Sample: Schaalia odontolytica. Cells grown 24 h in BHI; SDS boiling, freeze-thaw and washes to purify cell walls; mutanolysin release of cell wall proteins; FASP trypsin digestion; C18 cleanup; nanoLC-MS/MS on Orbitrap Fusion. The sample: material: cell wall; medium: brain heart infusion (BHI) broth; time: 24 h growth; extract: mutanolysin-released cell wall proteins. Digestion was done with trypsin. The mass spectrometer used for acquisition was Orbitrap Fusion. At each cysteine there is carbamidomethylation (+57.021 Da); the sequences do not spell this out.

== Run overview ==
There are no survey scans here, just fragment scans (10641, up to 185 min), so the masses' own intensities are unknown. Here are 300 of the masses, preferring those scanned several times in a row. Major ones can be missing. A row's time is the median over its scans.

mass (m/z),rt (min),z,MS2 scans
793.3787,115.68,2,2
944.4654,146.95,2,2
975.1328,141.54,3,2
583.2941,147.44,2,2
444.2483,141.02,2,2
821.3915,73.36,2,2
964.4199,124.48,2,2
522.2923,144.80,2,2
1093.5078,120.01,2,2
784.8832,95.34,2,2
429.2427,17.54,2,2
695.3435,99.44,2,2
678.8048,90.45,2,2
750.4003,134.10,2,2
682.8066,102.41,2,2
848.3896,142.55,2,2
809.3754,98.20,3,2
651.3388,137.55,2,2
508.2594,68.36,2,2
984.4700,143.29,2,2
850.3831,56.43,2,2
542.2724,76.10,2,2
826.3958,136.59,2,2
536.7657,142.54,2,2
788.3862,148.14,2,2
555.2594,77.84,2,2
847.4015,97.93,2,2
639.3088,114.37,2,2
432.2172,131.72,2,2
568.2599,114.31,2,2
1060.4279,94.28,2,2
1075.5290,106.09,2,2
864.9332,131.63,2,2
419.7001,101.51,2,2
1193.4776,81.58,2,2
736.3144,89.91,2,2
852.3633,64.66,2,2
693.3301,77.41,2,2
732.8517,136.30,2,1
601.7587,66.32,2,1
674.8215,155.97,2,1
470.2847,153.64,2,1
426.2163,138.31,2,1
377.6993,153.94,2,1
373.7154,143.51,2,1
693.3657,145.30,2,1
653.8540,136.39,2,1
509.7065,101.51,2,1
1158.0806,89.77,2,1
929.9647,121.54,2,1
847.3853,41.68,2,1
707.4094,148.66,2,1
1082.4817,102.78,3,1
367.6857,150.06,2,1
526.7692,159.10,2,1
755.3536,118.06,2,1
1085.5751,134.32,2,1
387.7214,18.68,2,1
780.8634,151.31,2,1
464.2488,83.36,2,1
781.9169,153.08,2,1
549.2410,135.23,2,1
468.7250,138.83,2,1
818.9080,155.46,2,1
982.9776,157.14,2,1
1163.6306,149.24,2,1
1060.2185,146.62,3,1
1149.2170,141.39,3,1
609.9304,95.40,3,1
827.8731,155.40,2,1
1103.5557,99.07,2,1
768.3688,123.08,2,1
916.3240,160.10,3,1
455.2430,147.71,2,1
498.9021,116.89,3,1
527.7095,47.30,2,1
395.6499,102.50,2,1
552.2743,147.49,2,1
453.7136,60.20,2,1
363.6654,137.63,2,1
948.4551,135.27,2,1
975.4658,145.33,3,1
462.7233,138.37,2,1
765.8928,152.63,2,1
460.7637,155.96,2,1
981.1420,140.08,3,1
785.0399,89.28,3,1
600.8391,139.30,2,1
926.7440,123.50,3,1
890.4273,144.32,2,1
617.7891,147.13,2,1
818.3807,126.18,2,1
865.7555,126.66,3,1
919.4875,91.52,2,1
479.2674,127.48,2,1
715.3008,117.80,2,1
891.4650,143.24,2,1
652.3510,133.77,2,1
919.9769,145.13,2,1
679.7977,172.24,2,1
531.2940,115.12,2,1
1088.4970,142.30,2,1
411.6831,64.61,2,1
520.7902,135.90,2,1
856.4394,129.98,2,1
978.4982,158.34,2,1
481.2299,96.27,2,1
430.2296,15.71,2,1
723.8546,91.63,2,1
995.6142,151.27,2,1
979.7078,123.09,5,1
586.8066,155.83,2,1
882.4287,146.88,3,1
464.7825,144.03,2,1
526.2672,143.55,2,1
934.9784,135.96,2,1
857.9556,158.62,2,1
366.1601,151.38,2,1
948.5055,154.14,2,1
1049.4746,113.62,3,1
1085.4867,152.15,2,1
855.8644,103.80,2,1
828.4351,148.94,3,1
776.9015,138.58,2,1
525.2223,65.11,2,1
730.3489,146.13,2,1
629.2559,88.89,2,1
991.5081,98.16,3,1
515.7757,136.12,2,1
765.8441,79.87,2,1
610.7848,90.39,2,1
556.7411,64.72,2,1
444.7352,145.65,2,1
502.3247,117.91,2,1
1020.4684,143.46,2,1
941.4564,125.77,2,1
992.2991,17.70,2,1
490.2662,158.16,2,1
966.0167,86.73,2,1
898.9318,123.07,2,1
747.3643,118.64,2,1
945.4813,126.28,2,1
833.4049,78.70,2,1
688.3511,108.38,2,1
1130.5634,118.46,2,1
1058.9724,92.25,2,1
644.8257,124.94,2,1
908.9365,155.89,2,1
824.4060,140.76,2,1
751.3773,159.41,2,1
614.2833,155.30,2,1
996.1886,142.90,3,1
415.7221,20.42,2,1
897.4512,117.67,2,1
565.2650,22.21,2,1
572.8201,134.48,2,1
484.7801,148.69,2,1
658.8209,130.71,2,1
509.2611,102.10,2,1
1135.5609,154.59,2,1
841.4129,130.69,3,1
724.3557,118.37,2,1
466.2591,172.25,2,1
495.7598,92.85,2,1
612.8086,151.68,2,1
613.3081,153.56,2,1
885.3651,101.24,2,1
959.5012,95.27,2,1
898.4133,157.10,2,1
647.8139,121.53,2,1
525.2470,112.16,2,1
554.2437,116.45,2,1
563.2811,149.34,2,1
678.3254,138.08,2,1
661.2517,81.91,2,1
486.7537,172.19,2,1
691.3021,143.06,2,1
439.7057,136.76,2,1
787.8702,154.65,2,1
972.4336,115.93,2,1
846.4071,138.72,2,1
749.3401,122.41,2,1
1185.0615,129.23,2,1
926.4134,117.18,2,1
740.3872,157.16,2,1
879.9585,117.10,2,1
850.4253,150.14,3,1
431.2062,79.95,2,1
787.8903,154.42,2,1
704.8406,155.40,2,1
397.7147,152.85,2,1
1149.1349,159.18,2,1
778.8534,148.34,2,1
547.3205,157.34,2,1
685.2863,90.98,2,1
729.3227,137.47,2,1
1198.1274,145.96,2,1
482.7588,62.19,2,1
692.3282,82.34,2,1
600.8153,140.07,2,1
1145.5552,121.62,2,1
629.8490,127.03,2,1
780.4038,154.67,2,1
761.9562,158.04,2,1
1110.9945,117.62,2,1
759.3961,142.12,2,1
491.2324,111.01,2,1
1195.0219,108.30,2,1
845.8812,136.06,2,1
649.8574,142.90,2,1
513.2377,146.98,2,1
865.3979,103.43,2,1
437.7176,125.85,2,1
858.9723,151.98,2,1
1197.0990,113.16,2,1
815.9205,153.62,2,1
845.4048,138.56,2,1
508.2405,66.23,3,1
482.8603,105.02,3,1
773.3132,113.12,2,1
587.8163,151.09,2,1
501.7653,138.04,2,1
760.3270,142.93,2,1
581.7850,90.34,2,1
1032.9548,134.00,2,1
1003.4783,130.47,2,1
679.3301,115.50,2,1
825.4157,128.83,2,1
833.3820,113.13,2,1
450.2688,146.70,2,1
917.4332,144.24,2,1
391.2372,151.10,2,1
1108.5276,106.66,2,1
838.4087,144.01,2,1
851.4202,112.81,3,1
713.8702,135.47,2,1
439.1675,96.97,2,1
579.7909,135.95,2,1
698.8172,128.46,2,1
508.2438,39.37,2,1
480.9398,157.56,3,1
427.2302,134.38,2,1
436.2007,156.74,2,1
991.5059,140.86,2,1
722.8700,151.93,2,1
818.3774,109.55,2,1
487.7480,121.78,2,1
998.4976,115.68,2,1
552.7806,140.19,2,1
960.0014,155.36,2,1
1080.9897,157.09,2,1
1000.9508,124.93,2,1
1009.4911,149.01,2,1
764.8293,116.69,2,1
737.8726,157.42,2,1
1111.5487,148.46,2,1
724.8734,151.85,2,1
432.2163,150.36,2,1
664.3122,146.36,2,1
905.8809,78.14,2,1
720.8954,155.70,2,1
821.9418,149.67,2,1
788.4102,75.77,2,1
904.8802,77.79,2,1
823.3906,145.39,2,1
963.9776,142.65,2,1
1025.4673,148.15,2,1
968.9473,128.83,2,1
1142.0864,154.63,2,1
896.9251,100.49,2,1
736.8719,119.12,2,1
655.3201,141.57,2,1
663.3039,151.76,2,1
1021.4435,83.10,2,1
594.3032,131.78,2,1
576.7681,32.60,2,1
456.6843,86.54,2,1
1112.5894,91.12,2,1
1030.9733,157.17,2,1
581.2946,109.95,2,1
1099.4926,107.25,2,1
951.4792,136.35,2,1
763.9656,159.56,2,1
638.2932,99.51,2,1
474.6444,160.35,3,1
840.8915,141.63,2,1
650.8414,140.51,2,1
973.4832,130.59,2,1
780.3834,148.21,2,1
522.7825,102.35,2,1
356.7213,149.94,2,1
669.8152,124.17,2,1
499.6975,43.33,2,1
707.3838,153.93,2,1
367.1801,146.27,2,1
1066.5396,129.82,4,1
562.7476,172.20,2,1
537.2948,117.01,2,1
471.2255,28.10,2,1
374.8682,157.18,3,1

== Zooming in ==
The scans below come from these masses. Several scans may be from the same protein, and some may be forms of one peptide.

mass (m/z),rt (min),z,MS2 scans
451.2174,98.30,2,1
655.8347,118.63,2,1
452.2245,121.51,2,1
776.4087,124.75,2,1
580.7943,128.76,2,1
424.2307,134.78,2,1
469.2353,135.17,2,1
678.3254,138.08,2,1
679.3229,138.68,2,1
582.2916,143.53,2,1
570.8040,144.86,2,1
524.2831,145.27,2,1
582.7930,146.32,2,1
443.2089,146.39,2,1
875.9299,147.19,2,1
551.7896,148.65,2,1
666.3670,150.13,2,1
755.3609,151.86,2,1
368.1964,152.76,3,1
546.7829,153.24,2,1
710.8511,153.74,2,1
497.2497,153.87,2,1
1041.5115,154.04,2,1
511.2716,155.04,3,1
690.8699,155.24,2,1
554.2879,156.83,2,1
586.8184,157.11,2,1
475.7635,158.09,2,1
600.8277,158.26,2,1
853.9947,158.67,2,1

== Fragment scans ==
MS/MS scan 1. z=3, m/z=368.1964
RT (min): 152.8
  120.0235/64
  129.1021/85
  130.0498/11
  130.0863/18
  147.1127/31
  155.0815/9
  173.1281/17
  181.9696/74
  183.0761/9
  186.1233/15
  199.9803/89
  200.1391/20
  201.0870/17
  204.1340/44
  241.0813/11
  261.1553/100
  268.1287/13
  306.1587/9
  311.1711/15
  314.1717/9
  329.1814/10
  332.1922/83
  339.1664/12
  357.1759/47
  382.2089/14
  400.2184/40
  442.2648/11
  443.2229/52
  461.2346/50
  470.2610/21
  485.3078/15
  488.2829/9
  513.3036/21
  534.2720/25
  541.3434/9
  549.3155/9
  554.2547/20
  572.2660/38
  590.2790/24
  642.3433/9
Leading candidate: AKAEIEEAGGK
Match probability: 0.98
From: Large ribosomal subunit protein bL12 (rplL, A0A0V8S033)
Interpreted peaks: 261.1553: y3; 129.1021: y1-H2O; 332.1922: y4; 443.2229: y5-H2O; 461.2346: y5; 204.1340: y2; 400.2184: b4; 572.2660: y6-H2O; 147.1127: y1; 590.2790: y6; 513.3036: b5; 200.1391: b2; 130.0863: y1-NH3; 201.0870: int(AE); 186.1233: y2-H2O; 485.3078: a5; 311.1711: int(KAE-H2O); 382.2089: b4-H2O; 442.2648: int(KAEI); 329.1814: int(KAE); 314.1717: int(AEI); 642.3433: b6; 183.0761: int(AE-H2O)

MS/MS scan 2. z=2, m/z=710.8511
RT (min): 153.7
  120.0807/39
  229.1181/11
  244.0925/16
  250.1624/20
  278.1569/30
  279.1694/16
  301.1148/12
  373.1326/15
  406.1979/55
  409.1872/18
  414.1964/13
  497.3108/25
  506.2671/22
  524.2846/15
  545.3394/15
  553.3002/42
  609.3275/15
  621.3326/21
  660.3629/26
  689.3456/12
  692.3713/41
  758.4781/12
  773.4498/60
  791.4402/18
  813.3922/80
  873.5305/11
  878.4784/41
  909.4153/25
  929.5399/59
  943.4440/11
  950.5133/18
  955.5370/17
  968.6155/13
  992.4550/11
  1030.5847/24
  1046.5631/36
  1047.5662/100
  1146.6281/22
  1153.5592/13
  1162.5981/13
Leading candidate: EGADPASVAFEAVR via the M+2 peak
Match probability: 0.90
From: Signal recognition particle receptor FtsY (ftsY, A0A0V8RT16)
Interpreted peaks: 1047.5662: y10 M+1; 692.3713: y6; 878.4784: y8; 120.0807: immonium F; 1046.5631: y10; 621.3326: y5; 791.4402: y7; 373.1326: b4

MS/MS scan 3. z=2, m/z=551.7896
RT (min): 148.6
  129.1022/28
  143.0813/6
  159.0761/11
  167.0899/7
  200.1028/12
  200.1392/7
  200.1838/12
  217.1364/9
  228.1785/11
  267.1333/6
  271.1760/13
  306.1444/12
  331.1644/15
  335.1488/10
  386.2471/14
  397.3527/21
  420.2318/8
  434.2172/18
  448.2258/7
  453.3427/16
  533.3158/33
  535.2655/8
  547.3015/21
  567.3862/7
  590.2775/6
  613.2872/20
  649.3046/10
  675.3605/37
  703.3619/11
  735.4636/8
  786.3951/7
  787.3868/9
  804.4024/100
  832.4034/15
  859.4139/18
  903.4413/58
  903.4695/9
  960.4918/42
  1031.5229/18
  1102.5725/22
Leading candidate: AKAEIEEAGGK
Match probability: 0.99
From: Large ribosomal subunit protein bL12 (rplL, A0A0V8S033)
Interpreted peaks: 903.4413: y9; 129.1022: y1-H2O; 1102.5725: precursor; 832.4034: y8; 271.1760: b3; 703.3619: y7; 200.1392: b2; 590.2775: y6

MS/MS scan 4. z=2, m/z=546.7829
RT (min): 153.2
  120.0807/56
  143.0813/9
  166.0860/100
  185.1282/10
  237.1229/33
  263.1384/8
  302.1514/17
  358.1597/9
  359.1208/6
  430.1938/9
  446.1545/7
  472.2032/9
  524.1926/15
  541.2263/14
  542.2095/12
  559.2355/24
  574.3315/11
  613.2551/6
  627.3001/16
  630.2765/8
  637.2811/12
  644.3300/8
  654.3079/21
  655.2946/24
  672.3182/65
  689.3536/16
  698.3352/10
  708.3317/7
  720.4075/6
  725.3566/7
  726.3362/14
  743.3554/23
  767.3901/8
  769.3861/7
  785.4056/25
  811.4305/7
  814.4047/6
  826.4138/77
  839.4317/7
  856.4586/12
Leading candidate: LSNDELIAAF
Match probability: 0.99
From: Large ribosomal subunit protein bL12 (rplL, A0A0V8S033)
Interpreted peaks: 166.0860: y1; 672.3182: b6; 120.0807: immonium F; 237.1229: y2; 785.4056: b7; 559.2355: b5; 655.2946: b6-NH3; 654.3079: b6-H2O; 541.2263: b5-H2O; 542.2095: b5-NH3; 185.1282: int(IA); 430.1938: b4; 472.2032: int(NDEL); 143.0813: int(AA); 358.1597: int(DEL); 767.3901: b7-H2O; 446.1545: int(SNDE); 359.1208: int(NDE)

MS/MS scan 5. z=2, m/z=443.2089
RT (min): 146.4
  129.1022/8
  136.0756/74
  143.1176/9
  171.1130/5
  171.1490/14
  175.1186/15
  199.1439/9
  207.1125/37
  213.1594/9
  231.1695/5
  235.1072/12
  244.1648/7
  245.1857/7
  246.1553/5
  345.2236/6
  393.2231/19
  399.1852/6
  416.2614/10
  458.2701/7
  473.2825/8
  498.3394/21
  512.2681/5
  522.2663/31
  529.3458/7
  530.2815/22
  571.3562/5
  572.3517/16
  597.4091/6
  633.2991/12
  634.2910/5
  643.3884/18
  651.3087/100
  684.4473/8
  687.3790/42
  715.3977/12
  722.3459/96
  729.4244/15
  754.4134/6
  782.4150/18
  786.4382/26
Leading candidate: YAEEFAR
Match probability: 0.99
From: Phosphate acetyltransferase (APY09_00590, A0A0V8RXV1)
Interpreted peaks: 651.3087: y5; 722.3459: y6; 136.0756: immonium Y; 207.1125: a2; 522.2663: y4; 393.2231: y3; 175.1186: y1; 633.2991: y5-H2O; 235.1072: b2; 246.1553: y2

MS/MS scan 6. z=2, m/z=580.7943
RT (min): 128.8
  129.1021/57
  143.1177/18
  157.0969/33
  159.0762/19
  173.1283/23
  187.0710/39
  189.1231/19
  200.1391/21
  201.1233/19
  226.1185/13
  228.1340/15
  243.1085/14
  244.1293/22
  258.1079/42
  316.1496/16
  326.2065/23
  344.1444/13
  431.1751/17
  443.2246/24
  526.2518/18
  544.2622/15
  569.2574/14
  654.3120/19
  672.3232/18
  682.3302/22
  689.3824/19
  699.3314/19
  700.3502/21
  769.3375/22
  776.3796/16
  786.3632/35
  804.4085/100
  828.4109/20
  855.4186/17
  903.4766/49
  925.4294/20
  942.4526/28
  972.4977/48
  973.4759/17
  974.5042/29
Leading candidate: DAAVDEAVAATK
Match probability: 0.90
From: Phosphate acetyltransferase (APY09_00590, A0A0V8RXV1)
Interpreted peaks: 804.4085: y8; 129.1021: y1-H2O; 903.4766: y9; 258.1079: b3; 187.0710: b2; 244.1293: int(AAT); 159.0762: a2; 689.3824: y7; 226.1185: int(AAT-H2O); 344.1444: int(VDE)

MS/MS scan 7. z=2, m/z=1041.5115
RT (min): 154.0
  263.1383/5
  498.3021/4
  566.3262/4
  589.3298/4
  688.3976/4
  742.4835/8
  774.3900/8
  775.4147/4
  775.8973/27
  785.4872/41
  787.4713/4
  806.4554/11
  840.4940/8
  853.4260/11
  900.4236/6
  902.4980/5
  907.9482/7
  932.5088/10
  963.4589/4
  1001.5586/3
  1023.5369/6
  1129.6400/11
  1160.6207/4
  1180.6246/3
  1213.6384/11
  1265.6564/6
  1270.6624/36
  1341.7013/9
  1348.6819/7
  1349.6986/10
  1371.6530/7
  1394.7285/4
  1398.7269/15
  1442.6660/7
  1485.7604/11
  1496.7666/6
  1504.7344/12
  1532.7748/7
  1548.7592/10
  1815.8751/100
Leading candidate: SYSTGTSGAGPDVDVVIEATR
Match probability: 0.90
From: Phosphate acetyltransferase (APY09_00590, A0A0V8RXV1)
Interpreted peaks: 1270.6624: y12; 1398.7269: y14; 1213.6384: y11; 1485.7604: y15; 1341.7013: y13; 907.9482: y19-NH3++; 902.4980: y8; 589.3298: y5; 688.3976: y6; 787.4713: y7; 1001.5586: y9

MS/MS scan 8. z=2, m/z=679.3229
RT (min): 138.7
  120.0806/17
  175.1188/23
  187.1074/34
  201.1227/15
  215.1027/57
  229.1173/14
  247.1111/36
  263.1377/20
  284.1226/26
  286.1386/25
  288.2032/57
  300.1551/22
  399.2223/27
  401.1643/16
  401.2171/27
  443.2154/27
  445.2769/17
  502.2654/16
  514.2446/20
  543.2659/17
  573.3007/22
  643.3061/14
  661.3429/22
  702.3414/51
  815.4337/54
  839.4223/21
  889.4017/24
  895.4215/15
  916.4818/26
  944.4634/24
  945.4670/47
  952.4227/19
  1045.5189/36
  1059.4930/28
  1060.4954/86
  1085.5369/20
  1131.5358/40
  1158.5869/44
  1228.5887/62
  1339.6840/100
Leading candidate: AGPADELEATPER via the M+2 peak
Match probability: 0.90
From: Signal recognition particle receptor FtsY (ftsY, A0A0V8RT16)
Interpreted peaks: 1060.4954: y9 M+1; 815.4337: y7; 702.3414: y6; 945.4670: y8 M+1; 1059.4930: y9; 401.2171: y3; 944.4634: y8; 175.1188: y1; 573.3007: y5; 502.2654: y4

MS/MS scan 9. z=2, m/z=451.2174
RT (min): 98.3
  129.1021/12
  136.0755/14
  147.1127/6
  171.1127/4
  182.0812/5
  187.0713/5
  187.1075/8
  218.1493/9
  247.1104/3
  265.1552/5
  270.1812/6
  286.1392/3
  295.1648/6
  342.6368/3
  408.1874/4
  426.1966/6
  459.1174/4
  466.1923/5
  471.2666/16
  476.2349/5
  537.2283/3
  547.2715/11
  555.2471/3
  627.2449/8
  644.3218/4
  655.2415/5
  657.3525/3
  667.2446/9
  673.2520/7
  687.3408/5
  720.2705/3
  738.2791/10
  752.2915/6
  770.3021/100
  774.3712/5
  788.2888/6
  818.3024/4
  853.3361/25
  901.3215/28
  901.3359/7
Leading candidate: ADAPAAEEK
Match probability: 0.85
Alternative assignments: other 0.15
From: Large ribosomal subunit protein bL12 (rplL, A0A0V8S033)
Interpreted peaks: 129.1021: y1-H2O; 547.2715: y5; 147.1127: y1; 426.1966: b5; 187.0713: b2; 476.2349: y4; 408.1874: b5-H2O; 644.3218: y6

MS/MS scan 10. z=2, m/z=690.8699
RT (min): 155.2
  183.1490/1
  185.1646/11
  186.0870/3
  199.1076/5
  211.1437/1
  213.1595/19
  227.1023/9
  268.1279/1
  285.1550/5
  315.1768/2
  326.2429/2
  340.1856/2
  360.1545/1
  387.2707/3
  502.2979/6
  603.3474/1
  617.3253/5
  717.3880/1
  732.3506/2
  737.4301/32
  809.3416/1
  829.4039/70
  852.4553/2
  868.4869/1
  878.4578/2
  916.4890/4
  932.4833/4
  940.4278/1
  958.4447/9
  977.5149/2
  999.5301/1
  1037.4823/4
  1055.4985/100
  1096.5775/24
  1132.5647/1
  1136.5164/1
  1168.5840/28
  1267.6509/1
Leading candidate: IVLPEPDDDRVL
Match probability: 0.99
From: Phosphate acetyltransferase (APY09_00590, A0A0V8RXV1)
Interpreted peaks: 1055.4985: y9; 829.4039: y7; 1168.5840: y10; 213.1595: b2; 185.1646: a2; 227.1023: int(PE); 958.4447: y8; 502.2979: y4; 617.3253: y5; 199.1076: int(PE-CO); 1037.4823: y9-H2O; 387.2707: y3; 340.1856: int(LPE); 326.2429: b3; 732.3506: y6; 211.1437: int(LP); 183.1490: int(LP-CO); 1132.5647: b10-H2O; 1267.6509: y11; 940.4278: y8-H2O

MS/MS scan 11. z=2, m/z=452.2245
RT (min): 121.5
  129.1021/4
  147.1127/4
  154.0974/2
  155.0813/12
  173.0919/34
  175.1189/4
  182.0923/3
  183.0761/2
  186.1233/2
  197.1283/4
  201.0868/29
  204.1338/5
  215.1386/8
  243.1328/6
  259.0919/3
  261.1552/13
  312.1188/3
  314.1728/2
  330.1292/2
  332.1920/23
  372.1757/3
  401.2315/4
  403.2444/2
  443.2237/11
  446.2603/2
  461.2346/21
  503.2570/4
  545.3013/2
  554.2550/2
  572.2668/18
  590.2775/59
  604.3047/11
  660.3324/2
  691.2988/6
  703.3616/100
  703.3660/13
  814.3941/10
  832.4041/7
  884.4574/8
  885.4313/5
Relative to scan 3, the neutral mass is about 199.13 Da lighter. The peaks in common include that scan's y6, y7 and y8.
Leading candidate: AEIEEAGGK
Match probability: 0.99
From: Large ribosomal subunit protein bL12 (rplL, A0A0V8S033)
Interpreted peaks: 703.3616: y7; 590.2775: y6; 173.0919: a2; 201.0868: b2; 332.1920: y4; 461.2346: y5; 261.1552: y3; 443.2237: precursor-H2O++; 814.3941: y8-H2O; 215.1386: int(EI-CO); 832.4041: y8; 243.1328: int(EI); 204.1338: y2; 129.1021: y1-H2O; 147.1127: y1; 372.1757: int(EIE); 259.0919: int(EE); 312.1188: int(EEA-H2O); 314.1728: b3; 186.1233: y2-H2O; 330.1292: int(EEA); 183.0761: b2-H2O

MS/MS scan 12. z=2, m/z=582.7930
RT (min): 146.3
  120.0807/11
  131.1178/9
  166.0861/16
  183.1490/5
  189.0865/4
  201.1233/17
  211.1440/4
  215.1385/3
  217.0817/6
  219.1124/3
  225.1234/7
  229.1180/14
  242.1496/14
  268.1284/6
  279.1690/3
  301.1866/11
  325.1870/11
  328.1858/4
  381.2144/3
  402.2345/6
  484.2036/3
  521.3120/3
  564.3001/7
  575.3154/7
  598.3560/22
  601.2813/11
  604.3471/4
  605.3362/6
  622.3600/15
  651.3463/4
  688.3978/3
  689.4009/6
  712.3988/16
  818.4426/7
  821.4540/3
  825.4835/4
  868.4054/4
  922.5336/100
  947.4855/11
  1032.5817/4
Leading candidate: DLVDSAPSTIF
Match probability: 0.99
From: Large ribosomal subunit protein bL12 (rplL, A0A0V8S033)
Interpreted peaks: 201.1233: a2; 166.0861: y1; 229.1180: b2; 601.2813: b6; 120.0807: immonium F; 564.3001: y5; 868.4054: b9-H2O; 328.1858: b3; 279.1690: y2

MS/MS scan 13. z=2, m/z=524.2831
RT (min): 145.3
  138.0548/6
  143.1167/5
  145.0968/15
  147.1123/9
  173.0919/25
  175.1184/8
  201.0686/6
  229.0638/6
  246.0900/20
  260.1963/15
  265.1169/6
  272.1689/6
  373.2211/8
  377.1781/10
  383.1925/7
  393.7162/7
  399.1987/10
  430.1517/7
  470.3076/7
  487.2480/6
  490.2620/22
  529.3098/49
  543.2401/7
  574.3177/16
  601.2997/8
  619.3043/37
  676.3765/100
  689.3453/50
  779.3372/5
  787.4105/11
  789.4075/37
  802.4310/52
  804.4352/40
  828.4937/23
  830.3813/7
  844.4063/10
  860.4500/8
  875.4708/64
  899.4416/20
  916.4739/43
Leading candidate: TAAQFGVTPR
Match probability: 0.99
From: Phosphate acetyltransferase (APY09_00590, A0A0V8RXV1)
Interpreted peaks: 676.3765: y6; 875.4708: y8; 529.3098: y5; 804.4352: y7; 173.0919: b2; 145.0968: a2; 787.4105: y7-NH3; 175.1184: y1; 373.2211: y3; 393.7162: y7-H2O++; 272.1689: y2

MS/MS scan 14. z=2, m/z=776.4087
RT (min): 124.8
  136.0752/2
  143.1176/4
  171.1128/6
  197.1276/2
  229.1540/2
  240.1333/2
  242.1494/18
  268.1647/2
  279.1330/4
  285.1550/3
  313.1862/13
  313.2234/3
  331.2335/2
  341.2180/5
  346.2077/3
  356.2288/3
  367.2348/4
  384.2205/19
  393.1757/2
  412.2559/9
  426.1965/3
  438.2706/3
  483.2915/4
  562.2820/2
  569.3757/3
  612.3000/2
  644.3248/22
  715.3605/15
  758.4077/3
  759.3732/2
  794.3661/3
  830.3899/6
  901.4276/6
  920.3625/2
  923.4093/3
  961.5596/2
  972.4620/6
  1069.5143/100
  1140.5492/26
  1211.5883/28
Leading candidate: AVAVAAPAADAPAAEEK
Match probability: 0.99
From: Large ribosomal subunit protein bL12 (rplL, A0A0V8S033)
Interpreted peaks: 1069.5143: y11; 1211.5883: y13; 1140.5492: y12; 644.3248: y6; 242.1494: b3; 715.3605: y7; 313.1862: int(AVAA); 412.2559: b5; 901.4276: y9; 171.1128: b2; 830.3899: y8; 972.4620: y10; 341.2180: b4; 483.2915: b6; 143.1176: a2; 313.2234: a4; 426.1965: int(PAADA); 240.1333: int(AAP)

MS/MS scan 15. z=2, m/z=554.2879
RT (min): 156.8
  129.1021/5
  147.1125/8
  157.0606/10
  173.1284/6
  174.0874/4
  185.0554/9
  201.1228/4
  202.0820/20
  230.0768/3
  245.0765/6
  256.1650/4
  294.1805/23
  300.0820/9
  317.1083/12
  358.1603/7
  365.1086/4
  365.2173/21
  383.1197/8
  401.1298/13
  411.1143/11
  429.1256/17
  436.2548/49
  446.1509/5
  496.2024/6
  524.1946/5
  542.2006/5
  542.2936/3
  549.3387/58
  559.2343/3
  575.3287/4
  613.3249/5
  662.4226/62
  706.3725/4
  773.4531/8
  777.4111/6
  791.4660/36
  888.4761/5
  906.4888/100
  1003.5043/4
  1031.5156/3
Leading candidate: SNDELIAAFK
Match probability: 0.99
From: Large ribosomal subunit protein bL12 (rplL, A0A0V8S033)
Interpreted peaks: 906.4888: y8; 662.4226: y6; 549.3387: y5; 436.2548: y4; 791.4660: y7; 294.1805: y2; 365.2173: y3; 202.0820: b2; 429.1256: b4-NH3; 317.1083: b3; 185.0554: b2-NH3; 300.0820: b3-NH3; 147.1125: y1; 773.4531: y7-H2O; 358.1603: int(DEL); 245.0765: int(DE); 446.1509: b4; 888.4761: y8-H2O; 129.1021: y1-H2O; 1003.5043: y9-NH3; 174.0874: a2; 256.1650: int(IAA); 230.0768: int(ND); 559.2343: b5

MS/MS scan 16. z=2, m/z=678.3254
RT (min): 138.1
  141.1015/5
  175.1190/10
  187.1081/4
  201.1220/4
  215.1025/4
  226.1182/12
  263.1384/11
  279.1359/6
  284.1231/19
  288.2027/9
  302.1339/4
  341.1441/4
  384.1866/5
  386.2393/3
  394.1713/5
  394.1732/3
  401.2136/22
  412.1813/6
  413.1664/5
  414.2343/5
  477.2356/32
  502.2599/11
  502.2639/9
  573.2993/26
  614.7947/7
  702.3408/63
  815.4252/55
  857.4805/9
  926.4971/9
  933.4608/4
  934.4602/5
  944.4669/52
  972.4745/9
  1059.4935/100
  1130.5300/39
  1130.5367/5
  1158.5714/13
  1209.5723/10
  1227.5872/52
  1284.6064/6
Leading candidate: AGPADELEATPER
Match probability: 0.99
From: Signal recognition particle receptor FtsY (ftsY, A0A0V8RT16)
Interpreted peaks: 1059.4935: y9; 702.3408: y6; 815.4252: y7; 1227.5872: y11; 944.4669: y8; 1130.5300: y10; 573.2993: y5; 401.2136: y3; 284.1231: int(PAD); 226.1182: b3; 175.1190: y1; 1209.5723: y11-H2O; 502.2639: y4; 1284.6064: y12; 412.1813: b5; 384.1866: y3-NH3; 394.1713: b5-H2O; 413.1664: int(PADE); 302.1339: int(EAT); 341.1441: int(GPAD)

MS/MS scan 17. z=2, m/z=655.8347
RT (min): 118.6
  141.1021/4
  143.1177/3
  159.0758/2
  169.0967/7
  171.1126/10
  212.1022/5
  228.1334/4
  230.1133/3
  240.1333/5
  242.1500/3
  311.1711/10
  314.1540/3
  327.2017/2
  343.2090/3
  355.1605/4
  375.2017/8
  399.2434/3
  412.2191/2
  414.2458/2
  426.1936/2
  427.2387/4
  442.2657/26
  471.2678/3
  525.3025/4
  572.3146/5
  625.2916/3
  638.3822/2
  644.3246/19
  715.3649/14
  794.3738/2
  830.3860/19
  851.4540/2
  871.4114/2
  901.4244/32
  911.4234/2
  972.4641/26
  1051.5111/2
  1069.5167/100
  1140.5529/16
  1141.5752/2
Relative to scan 14, this peptide measures about 241.15 Da lighter. The peaks in common include that scan's y6, y7, y8, y9, y10, y11 and y12. Moved by the same mass: that scan's b5 to 171.1126 (b2 here), b6 to 242.1500 (b3 here).
Leading candidate: VAAPAADAPAAEEK
Match probability: 0.99
From: Large ribosomal subunit protein bL12 (rplL, A0A0V8S033)
Interpreted peaks: 1069.5167: y11; 901.4244: y9; 972.4641: y10; 644.3246: y6; 830.3860: y8; 1140.5529: y12; 715.3649: y7; 311.1711: int(AAPA); 171.1126: b2; 169.0967: int(AP); 240.1333: int(AAP); 141.1021: int(AP-CO); 355.1605: int(PAAD); 242.1500: b3; 143.1177: a2; 1051.5111: y11-H2O

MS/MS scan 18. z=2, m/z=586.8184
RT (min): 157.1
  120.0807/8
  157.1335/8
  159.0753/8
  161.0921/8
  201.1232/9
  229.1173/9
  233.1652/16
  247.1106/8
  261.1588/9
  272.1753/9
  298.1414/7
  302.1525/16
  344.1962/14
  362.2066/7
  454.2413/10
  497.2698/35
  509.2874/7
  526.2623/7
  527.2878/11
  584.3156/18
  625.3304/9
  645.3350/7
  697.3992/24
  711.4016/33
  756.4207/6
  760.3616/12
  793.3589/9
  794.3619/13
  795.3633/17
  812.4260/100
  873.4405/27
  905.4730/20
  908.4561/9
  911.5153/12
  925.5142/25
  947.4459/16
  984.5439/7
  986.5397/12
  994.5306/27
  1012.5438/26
Leading candidate: RAGELGLDLSAA
Match probability: 0.99
From: Phosphate acetyltransferase (APY09_00590, A0A0V8RXV1)
Interpreted peaks: 812.4260: b8; 994.5306: b10-H2O; 1012.5438: b10; 925.5142: b9; 697.3992: b7; 584.3156: b6; 161.0921: y2; 509.2874: b5-H2O; 984.5439: a10

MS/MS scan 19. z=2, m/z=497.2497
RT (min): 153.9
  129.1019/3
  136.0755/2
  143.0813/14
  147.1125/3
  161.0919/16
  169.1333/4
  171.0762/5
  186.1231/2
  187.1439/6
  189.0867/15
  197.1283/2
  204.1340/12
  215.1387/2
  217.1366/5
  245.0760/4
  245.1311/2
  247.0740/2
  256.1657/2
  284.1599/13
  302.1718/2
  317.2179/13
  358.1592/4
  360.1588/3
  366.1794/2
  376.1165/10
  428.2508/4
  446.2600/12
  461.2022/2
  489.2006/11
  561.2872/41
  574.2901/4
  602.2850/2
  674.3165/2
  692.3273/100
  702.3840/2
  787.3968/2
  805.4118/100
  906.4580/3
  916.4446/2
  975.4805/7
Leading candidate: STLMDELGK
Match probability: 0.99
From: Signal recognition particle receptor FtsY (ftsY, A0A0V8RT16)
Interpreted peaks: 692.3273: y6; 805.4118: y7; 561.2872: y5; 161.0919: a2; 189.0867: b2; 284.1599: b3-H2O; 317.2179: y3; 204.1340: y2; 446.2600: y4; 489.2006: int(LMDE); 376.1165: int(MDE); 187.1439: int(TL-CO); 171.0762: b2-H2O; 217.1366: int(LM-CO); 358.1592: int(DEL); 428.2508: y4-H2O; 245.0760: int(DE); 906.4580: y8; 147.1125: y1; 360.1588: int(LMD); 129.1019: y1-H2O; 461.2022: int(TLMD); 247.0740: int(MD); 215.1387: int(TL); 197.1283: int(TL-H2O); 186.1231: y2-H2O; 245.1311: int(LM); 674.3165: y6-H2O; 787.3968: y7-H2O; 302.1718: b3

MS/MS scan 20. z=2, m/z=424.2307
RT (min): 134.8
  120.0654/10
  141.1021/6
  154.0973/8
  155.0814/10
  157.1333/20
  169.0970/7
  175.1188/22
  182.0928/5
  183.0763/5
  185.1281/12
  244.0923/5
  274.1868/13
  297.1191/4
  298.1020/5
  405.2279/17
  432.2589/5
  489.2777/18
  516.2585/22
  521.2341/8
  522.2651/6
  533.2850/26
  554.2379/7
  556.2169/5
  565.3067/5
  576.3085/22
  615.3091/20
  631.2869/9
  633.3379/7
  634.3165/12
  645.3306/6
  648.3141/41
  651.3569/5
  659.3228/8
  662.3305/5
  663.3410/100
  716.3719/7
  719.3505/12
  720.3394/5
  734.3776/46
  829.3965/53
Leading candidate: LASSGSLGR
Match probability: 0.90
From: Signal recognition particle receptor FtsY (ftsY, A0A0V8RT16)
Interpreted peaks: 663.3410: y7; 734.3776: y8; 175.1188: y1; 576.3085: y6; 157.1333: a2; 489.2777: y5; 185.1281: b2; 716.3719: y8-H2O; 645.3306: y7-H2O; 432.2589: y4

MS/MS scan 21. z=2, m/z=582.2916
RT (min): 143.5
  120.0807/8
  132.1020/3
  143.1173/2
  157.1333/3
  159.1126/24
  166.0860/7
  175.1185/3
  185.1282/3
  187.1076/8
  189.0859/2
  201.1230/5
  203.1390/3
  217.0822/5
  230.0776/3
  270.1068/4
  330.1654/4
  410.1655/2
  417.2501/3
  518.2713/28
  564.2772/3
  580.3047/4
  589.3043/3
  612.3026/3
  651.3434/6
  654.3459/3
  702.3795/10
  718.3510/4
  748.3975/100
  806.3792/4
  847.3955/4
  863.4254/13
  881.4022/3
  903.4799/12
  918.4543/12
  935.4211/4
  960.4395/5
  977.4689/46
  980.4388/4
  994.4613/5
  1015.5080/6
Leading candidate: SVNDPAYLER
Match probability: 0.99
From: Phosphate acetyltransferase (APY09_00590, A0A0V8RXV1)
Interpreted peaks: 748.3975: y6; 977.4689: y8; 159.1126: a2; 863.4254: y7; 187.1076: b2; 651.3434: y5; 960.4395: y8-NH3; 580.3047: y4; 175.1185: y1; 230.0776: int(ND)

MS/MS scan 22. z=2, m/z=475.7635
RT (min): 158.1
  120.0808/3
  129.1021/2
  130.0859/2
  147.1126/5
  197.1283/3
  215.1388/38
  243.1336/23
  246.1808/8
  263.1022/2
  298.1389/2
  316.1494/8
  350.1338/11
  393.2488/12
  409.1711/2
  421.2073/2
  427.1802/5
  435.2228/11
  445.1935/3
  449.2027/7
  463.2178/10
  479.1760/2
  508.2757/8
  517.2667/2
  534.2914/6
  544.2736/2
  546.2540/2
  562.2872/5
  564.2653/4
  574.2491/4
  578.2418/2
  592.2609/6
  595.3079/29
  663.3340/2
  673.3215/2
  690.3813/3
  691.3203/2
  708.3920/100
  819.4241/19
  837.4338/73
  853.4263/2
Leading candidate: IELSDFVK
Match probability: 0.99
From: Large ribosomal subunit protein bL12 (rplL, A0A0V8S033)
Interpreted peaks: 708.3920: y6; 837.4338: y7; 215.1388: a2; 595.3079: y5; 243.1336: b2; 819.4241: y7-H2O; 393.2488: y3; 350.1338: int(SDF); 463.2178: int(LSDF); 316.1494: int(LSD); 508.2757: y4; 246.1808: y2; 449.2027: int(SDFV); 147.1126: y1; 445.1935: int(ELSD); 690.3813: y6-H2O; 120.0808: immonium F; 298.1389: int(LSD-H2O); 263.1022: int(DF); 129.1021: y1-H2O; 130.0859: y1-NH3

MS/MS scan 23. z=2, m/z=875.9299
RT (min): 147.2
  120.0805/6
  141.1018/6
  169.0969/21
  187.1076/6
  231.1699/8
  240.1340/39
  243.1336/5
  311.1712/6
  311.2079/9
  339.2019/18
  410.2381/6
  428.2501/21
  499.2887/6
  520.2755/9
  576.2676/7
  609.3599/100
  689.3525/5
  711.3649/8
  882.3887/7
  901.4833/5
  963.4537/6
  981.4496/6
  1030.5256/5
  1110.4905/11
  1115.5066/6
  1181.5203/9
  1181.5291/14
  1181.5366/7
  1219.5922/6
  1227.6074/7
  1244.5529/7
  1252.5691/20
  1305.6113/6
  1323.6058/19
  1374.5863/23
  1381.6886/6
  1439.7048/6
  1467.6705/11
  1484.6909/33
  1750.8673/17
Leading candidate: LFEETFDVEAAAPAAVA
Match probability: 0.90
From: Large ribosomal subunit protein bL12 (rplL, A0A0V8S033)
Interpreted peaks: 240.1340: int(AAP); 428.2501: y5; 1252.5691: b11; 1323.6058: b12; 339.2019: int(PAAV); 1110.4905: b9; 1181.5366: b10; 882.3887: b7; 499.2887: y6; 120.0805: immonium F; 311.1712: int(AAAP); 963.4537: b8-H2O; 1305.6113: b12-H2O; 981.4496: b8

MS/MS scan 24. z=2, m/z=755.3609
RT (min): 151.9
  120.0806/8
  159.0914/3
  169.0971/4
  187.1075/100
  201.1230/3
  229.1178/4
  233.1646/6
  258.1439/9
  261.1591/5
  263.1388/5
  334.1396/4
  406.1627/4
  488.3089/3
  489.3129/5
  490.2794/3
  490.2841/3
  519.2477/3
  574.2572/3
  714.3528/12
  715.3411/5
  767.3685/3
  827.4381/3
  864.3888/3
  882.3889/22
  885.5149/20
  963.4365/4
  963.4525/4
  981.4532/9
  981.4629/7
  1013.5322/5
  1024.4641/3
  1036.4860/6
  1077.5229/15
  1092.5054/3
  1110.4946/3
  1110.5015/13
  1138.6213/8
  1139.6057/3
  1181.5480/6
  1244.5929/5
Relative to scan 23, the neutral mass is about 241.14 Da lighter. Shared peaks include scan 23's b7, b8, b9 and b10. Shifted by that mass: scan 23's y5 to 187.1075 (y2 here), y6 to 258.1439 (y3 here).
Leading candidate: LFEETFDVEAAAPA
Match probability: 0.99
From: Large ribosomal subunit protein bL12 (rplL, A0A0V8S033)
Interpreted peaks: 187.1075: y2; 882.3889: b7; 1110.5015: b9; 258.1439: y3; 981.4532: b8; 120.0806: immonium F; 1181.5480: b10; 233.1646: a2; 261.1591: b2; 963.4525: b8-H2O; 169.0971: y2-H2O; 229.1178: int(VE); 406.1627: int(FEE); 1092.5054: b9-H2O; 201.1230: int(VE-CO); 519.2477: b4; 864.3888: b7-H2O; 767.3685: b6

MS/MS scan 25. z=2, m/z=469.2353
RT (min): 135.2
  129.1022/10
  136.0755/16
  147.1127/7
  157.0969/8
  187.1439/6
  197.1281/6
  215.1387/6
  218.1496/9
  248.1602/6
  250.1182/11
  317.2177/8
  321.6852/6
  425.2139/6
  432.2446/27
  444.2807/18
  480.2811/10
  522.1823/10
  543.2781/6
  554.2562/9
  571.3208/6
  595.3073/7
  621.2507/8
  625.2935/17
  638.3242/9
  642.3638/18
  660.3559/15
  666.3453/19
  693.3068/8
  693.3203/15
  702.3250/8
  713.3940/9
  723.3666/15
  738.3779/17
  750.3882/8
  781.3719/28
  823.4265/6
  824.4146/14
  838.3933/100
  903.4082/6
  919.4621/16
Leading candidate: VGDADYVAK
Match probability: 0.99
From: Phosphate acetyltransferase (APY09_00590, A0A0V8RXV1)
Interpreted peaks: 838.3933: y8; 781.3719: y7; 666.3453: y6; 136.0755: immonium Y; 480.2811: y4; 129.1022: a2; 218.1496: y2; 317.2177: y3; 157.0969: b2; 621.2507: b6; 595.3073: y5; 147.1127: y1

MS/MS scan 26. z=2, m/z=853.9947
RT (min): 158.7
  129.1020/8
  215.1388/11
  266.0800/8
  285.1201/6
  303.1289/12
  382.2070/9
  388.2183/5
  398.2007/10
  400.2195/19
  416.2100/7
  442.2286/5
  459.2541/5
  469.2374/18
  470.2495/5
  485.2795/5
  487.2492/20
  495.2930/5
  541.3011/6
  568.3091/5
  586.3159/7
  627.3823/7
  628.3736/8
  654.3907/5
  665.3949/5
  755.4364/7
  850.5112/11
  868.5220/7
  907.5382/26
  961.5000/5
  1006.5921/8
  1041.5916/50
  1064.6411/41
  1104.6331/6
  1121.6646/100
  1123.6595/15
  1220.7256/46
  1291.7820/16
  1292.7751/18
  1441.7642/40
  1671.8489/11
Leading candidate: SSGALAVGPVLQGLNKPV
Match probability: 0.99
From: Phosphate acetyltransferase (APY09_00590, A0A0V8RXV1)
Interpreted peaks: 1121.6646: y11; 1220.7256: y12; 1064.6411: y10; 487.2492: b6; 1292.7751: y13 M+1; 469.2374: b6-H2O; 1291.7820: y13; 303.1289: b4; 215.1388: y2; 398.2007: b5-H2O; 627.3823: y6; 416.2100: b5; 755.4364: y7; 586.3159: b7; 868.5220: y8; 285.1201: b4-H2O; 1104.6331: y11-NH3; 568.3091: b7-H2O; 459.2541: a6; 388.2183: a5; 495.2930: int(PVLQG)

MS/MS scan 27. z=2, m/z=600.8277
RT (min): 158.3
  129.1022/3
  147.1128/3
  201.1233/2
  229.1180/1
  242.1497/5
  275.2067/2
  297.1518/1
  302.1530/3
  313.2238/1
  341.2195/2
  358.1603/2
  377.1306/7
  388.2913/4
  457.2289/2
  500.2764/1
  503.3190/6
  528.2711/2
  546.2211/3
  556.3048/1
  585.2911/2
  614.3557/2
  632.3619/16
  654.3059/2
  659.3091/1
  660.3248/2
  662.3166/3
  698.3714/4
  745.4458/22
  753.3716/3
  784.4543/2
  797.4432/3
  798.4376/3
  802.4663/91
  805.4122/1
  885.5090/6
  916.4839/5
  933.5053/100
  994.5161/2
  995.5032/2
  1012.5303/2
Leading candidate: GALVEDIVNTVA
Match probability: 0.90
From: Phosphate acetyltransferase (APY09_00590, A0A0V8RXV1)
Interpreted peaks: 242.1497: b3; 698.3714: b7; 797.4432: b8; 1012.5303: b10; 995.5032: b10-NH3; 341.2195: b4; 585.2911: b6; 994.5161: b10-H2O; 313.2238: a4

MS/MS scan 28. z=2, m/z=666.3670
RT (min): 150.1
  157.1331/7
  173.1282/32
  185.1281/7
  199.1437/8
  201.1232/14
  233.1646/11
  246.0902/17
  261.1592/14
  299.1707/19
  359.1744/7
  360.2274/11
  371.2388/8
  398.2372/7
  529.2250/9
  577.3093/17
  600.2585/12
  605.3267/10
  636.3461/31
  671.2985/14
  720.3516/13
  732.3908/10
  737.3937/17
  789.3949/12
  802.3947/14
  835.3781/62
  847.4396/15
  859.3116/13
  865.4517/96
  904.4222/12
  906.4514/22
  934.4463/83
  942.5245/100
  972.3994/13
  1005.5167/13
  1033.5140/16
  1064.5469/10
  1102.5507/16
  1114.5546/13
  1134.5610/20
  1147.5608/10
Leading candidate: FIVVAPGSSEAAAL
Match probability: 0.60
Alternative assignments: other 0.40
From: Phosphate acetyltransferase (APY09_00590, A0A0V8RXV1), if the peptide is right
Interpreted peaks: 261.1592: b2; 802.3947: y9; 233.1646: a2; 360.2274: b3; 185.1281: y2-H2O

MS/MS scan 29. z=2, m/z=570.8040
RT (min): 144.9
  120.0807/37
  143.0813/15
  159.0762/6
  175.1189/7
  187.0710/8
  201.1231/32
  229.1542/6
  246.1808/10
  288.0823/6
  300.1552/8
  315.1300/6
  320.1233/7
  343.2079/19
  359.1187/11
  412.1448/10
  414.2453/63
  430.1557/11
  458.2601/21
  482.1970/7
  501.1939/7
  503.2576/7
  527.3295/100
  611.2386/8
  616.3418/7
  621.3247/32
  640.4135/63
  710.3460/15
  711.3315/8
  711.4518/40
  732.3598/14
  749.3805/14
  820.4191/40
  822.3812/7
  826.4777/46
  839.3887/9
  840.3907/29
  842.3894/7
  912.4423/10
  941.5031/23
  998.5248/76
Leading candidate: AAGDDALIAPAR
Match probability: 0.99
From: Phosphate acetyltransferase (APY09_00590, A0A0V8RXV1)
Interpreted peaks: 527.3295: y5; 998.5248: y10; 414.2453: y4; 640.4135: y6; 826.4777: y8; 711.4518: y7; 941.5031: y9; 343.2079: y3; 143.0813: b2; 430.1557: b5; 359.1187: int(AGDD); 412.1448: b5-H2O; 300.1552: int(DAL); 187.0710: int(DA); 501.1939: b6; 175.1189: y1; 315.1300: b4; 159.0762: int(DA-CO); 288.0823: int(GDD)

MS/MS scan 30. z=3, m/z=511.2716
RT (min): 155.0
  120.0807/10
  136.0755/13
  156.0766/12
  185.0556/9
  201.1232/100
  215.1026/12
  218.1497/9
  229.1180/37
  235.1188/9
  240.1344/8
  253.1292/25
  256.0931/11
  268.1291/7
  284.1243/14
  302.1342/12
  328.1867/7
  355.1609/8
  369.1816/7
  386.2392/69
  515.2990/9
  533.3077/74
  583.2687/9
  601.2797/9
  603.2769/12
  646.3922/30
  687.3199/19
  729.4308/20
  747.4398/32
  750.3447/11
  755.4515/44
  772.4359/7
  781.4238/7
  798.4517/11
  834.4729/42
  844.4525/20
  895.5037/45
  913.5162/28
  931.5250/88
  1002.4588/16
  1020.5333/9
Against scan 12, the neutral mass is about 367.22 Da heavier. Recurring here: that scan's b2, b3 and b6. Shifted by that mass: that scan's y1 to 533.3077 (y5 here), y2 to 646.3922 (y6 here), y5 to 931.5250 (y9 here).
Leading candidate: DLVDSAPSTIFPAAK
Match probability: 0.99
From: Large ribosomal subunit protein bL12 (rplL, A0A0V8S033)
Interpreted peaks: 201.1232: a2; 931.5250: y9; 533.3077: y5; 386.2392: y4; 834.4729: y8; 229.1180: b2; 747.4398: y7; 646.3922: y6; 913.5162: y9-H2O; 729.4308: y7-H2O; 284.1243: int(VDS-H2O); 302.1342: int(VDS); 215.1026: int(VD); 120.0807: immonium F; 583.2687: b6-H2O; 218.1497: y2; 601.2797: b6; 240.1344: int(PAA); 328.1867: b3

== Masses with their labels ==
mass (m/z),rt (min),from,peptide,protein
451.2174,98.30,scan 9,ADAPAAEEK,rplL
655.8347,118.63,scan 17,VAAPAADAPAAEEK,rplL
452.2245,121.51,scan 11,AEIEEAGGK,rplL
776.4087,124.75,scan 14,AVAVAAPAADAPAAEEK,rplL
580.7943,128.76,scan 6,DAAVDEAVAATK,Phosphate acetyltransferase (A0A0V8RXV1)
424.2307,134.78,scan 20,LASSGSLGR,ftsY
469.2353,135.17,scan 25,VGDADYVAK,Phosphate acetyltransferase (A0A0V8RXV1)
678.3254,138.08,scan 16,AGPADELEATPER,ftsY
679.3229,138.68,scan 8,AGPADELEATPER via the M+2 peak,ftsY
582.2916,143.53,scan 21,SVNDPAYLER,Phosphate acetyltransferase (A0A0V8RXV1)
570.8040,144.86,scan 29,AAGDDALIAPAR,Phosphate acetyltransferase (A0A0V8RXV1)
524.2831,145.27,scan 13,TAAQFGVTPR,Phosphate acetyltransferase (A0A0V8RXV1)
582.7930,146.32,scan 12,DLVDSAPSTIF,rplL
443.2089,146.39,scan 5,YAEEFAR,Phosphate acetyltransferase (A0A0V8RXV1)
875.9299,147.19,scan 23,LFEETFDVEAAAPAAVA,rplL
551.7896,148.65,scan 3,AKAEIEEAGGK,rplL
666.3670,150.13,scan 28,FIVVAPGSSEAAAL (uncertain),"Phosphate acetyltransferase (A0A0V8RXV1), if the peptide is right"
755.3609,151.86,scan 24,LFEETFDVEAAAPA,rplL
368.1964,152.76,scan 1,AKAEIEEAGGK,rplL
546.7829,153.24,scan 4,LSNDELIAAF,rplL
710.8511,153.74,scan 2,EGADPASVAFEAVR via the M+2 peak,ftsY
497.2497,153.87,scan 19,STLMDELGK,ftsY
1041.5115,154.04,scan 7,SYSTGTSGAGPDVDVVIEATR,Phosphate acetyltransferase (A0A0V8RXV1)
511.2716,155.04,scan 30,DLVDSAPSTIFPAAK,rplL
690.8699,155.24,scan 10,IVLPEPDDDRVL,Phosphate acetyltransferase (A0A0V8RXV1)
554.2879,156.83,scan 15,SNDELIAAFK,rplL
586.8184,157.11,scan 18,RAGELGLDLSAA,Phosphate acetyltransferase (A0A0V8RXV1)
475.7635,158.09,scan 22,IELSDFVK,rplL
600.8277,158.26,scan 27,GALVEDIVNTVA,Phosphate acetyltransferase (A0A0V8RXV1)
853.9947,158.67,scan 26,SSGALAVGPVLQGLNKPV,Phosphate acetyltransferase (A0A0V8RXV1)

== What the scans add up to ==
- Scans 1, 3, 4, 9, 11, 12, 14, 15, 17, 22, 23, 24 and 30: 12 peptides of Large ribosomal subunit protein bL12 (rplL, A0A0V8S033). These scans cover residues 4-14, 19-57, 91-105 and 112-122 of its 126 residues.
- Scans 2, 8, 16, 19 and 20: 4 peptides of Signal recognition particle receptor FtsY (ftsY, A0A0V8RT16). These scans cover residues 72-84, 113-121, 273-286 and 308-316 of its 413 residues.
- Scans 5, 6, 7, 10, 13, 18, 21, 25, 26, 27 and 29: 11 peptides of Phosphate acetyltransferase (APY09_00590, A0A0V8RXV1). These scans cover residues 59-70, 186-197, 214-234, 238-254, 356-365, 370-390, 408-419, 450-467 and 473-484 of its 492 residues. Scan 28 may belong here too.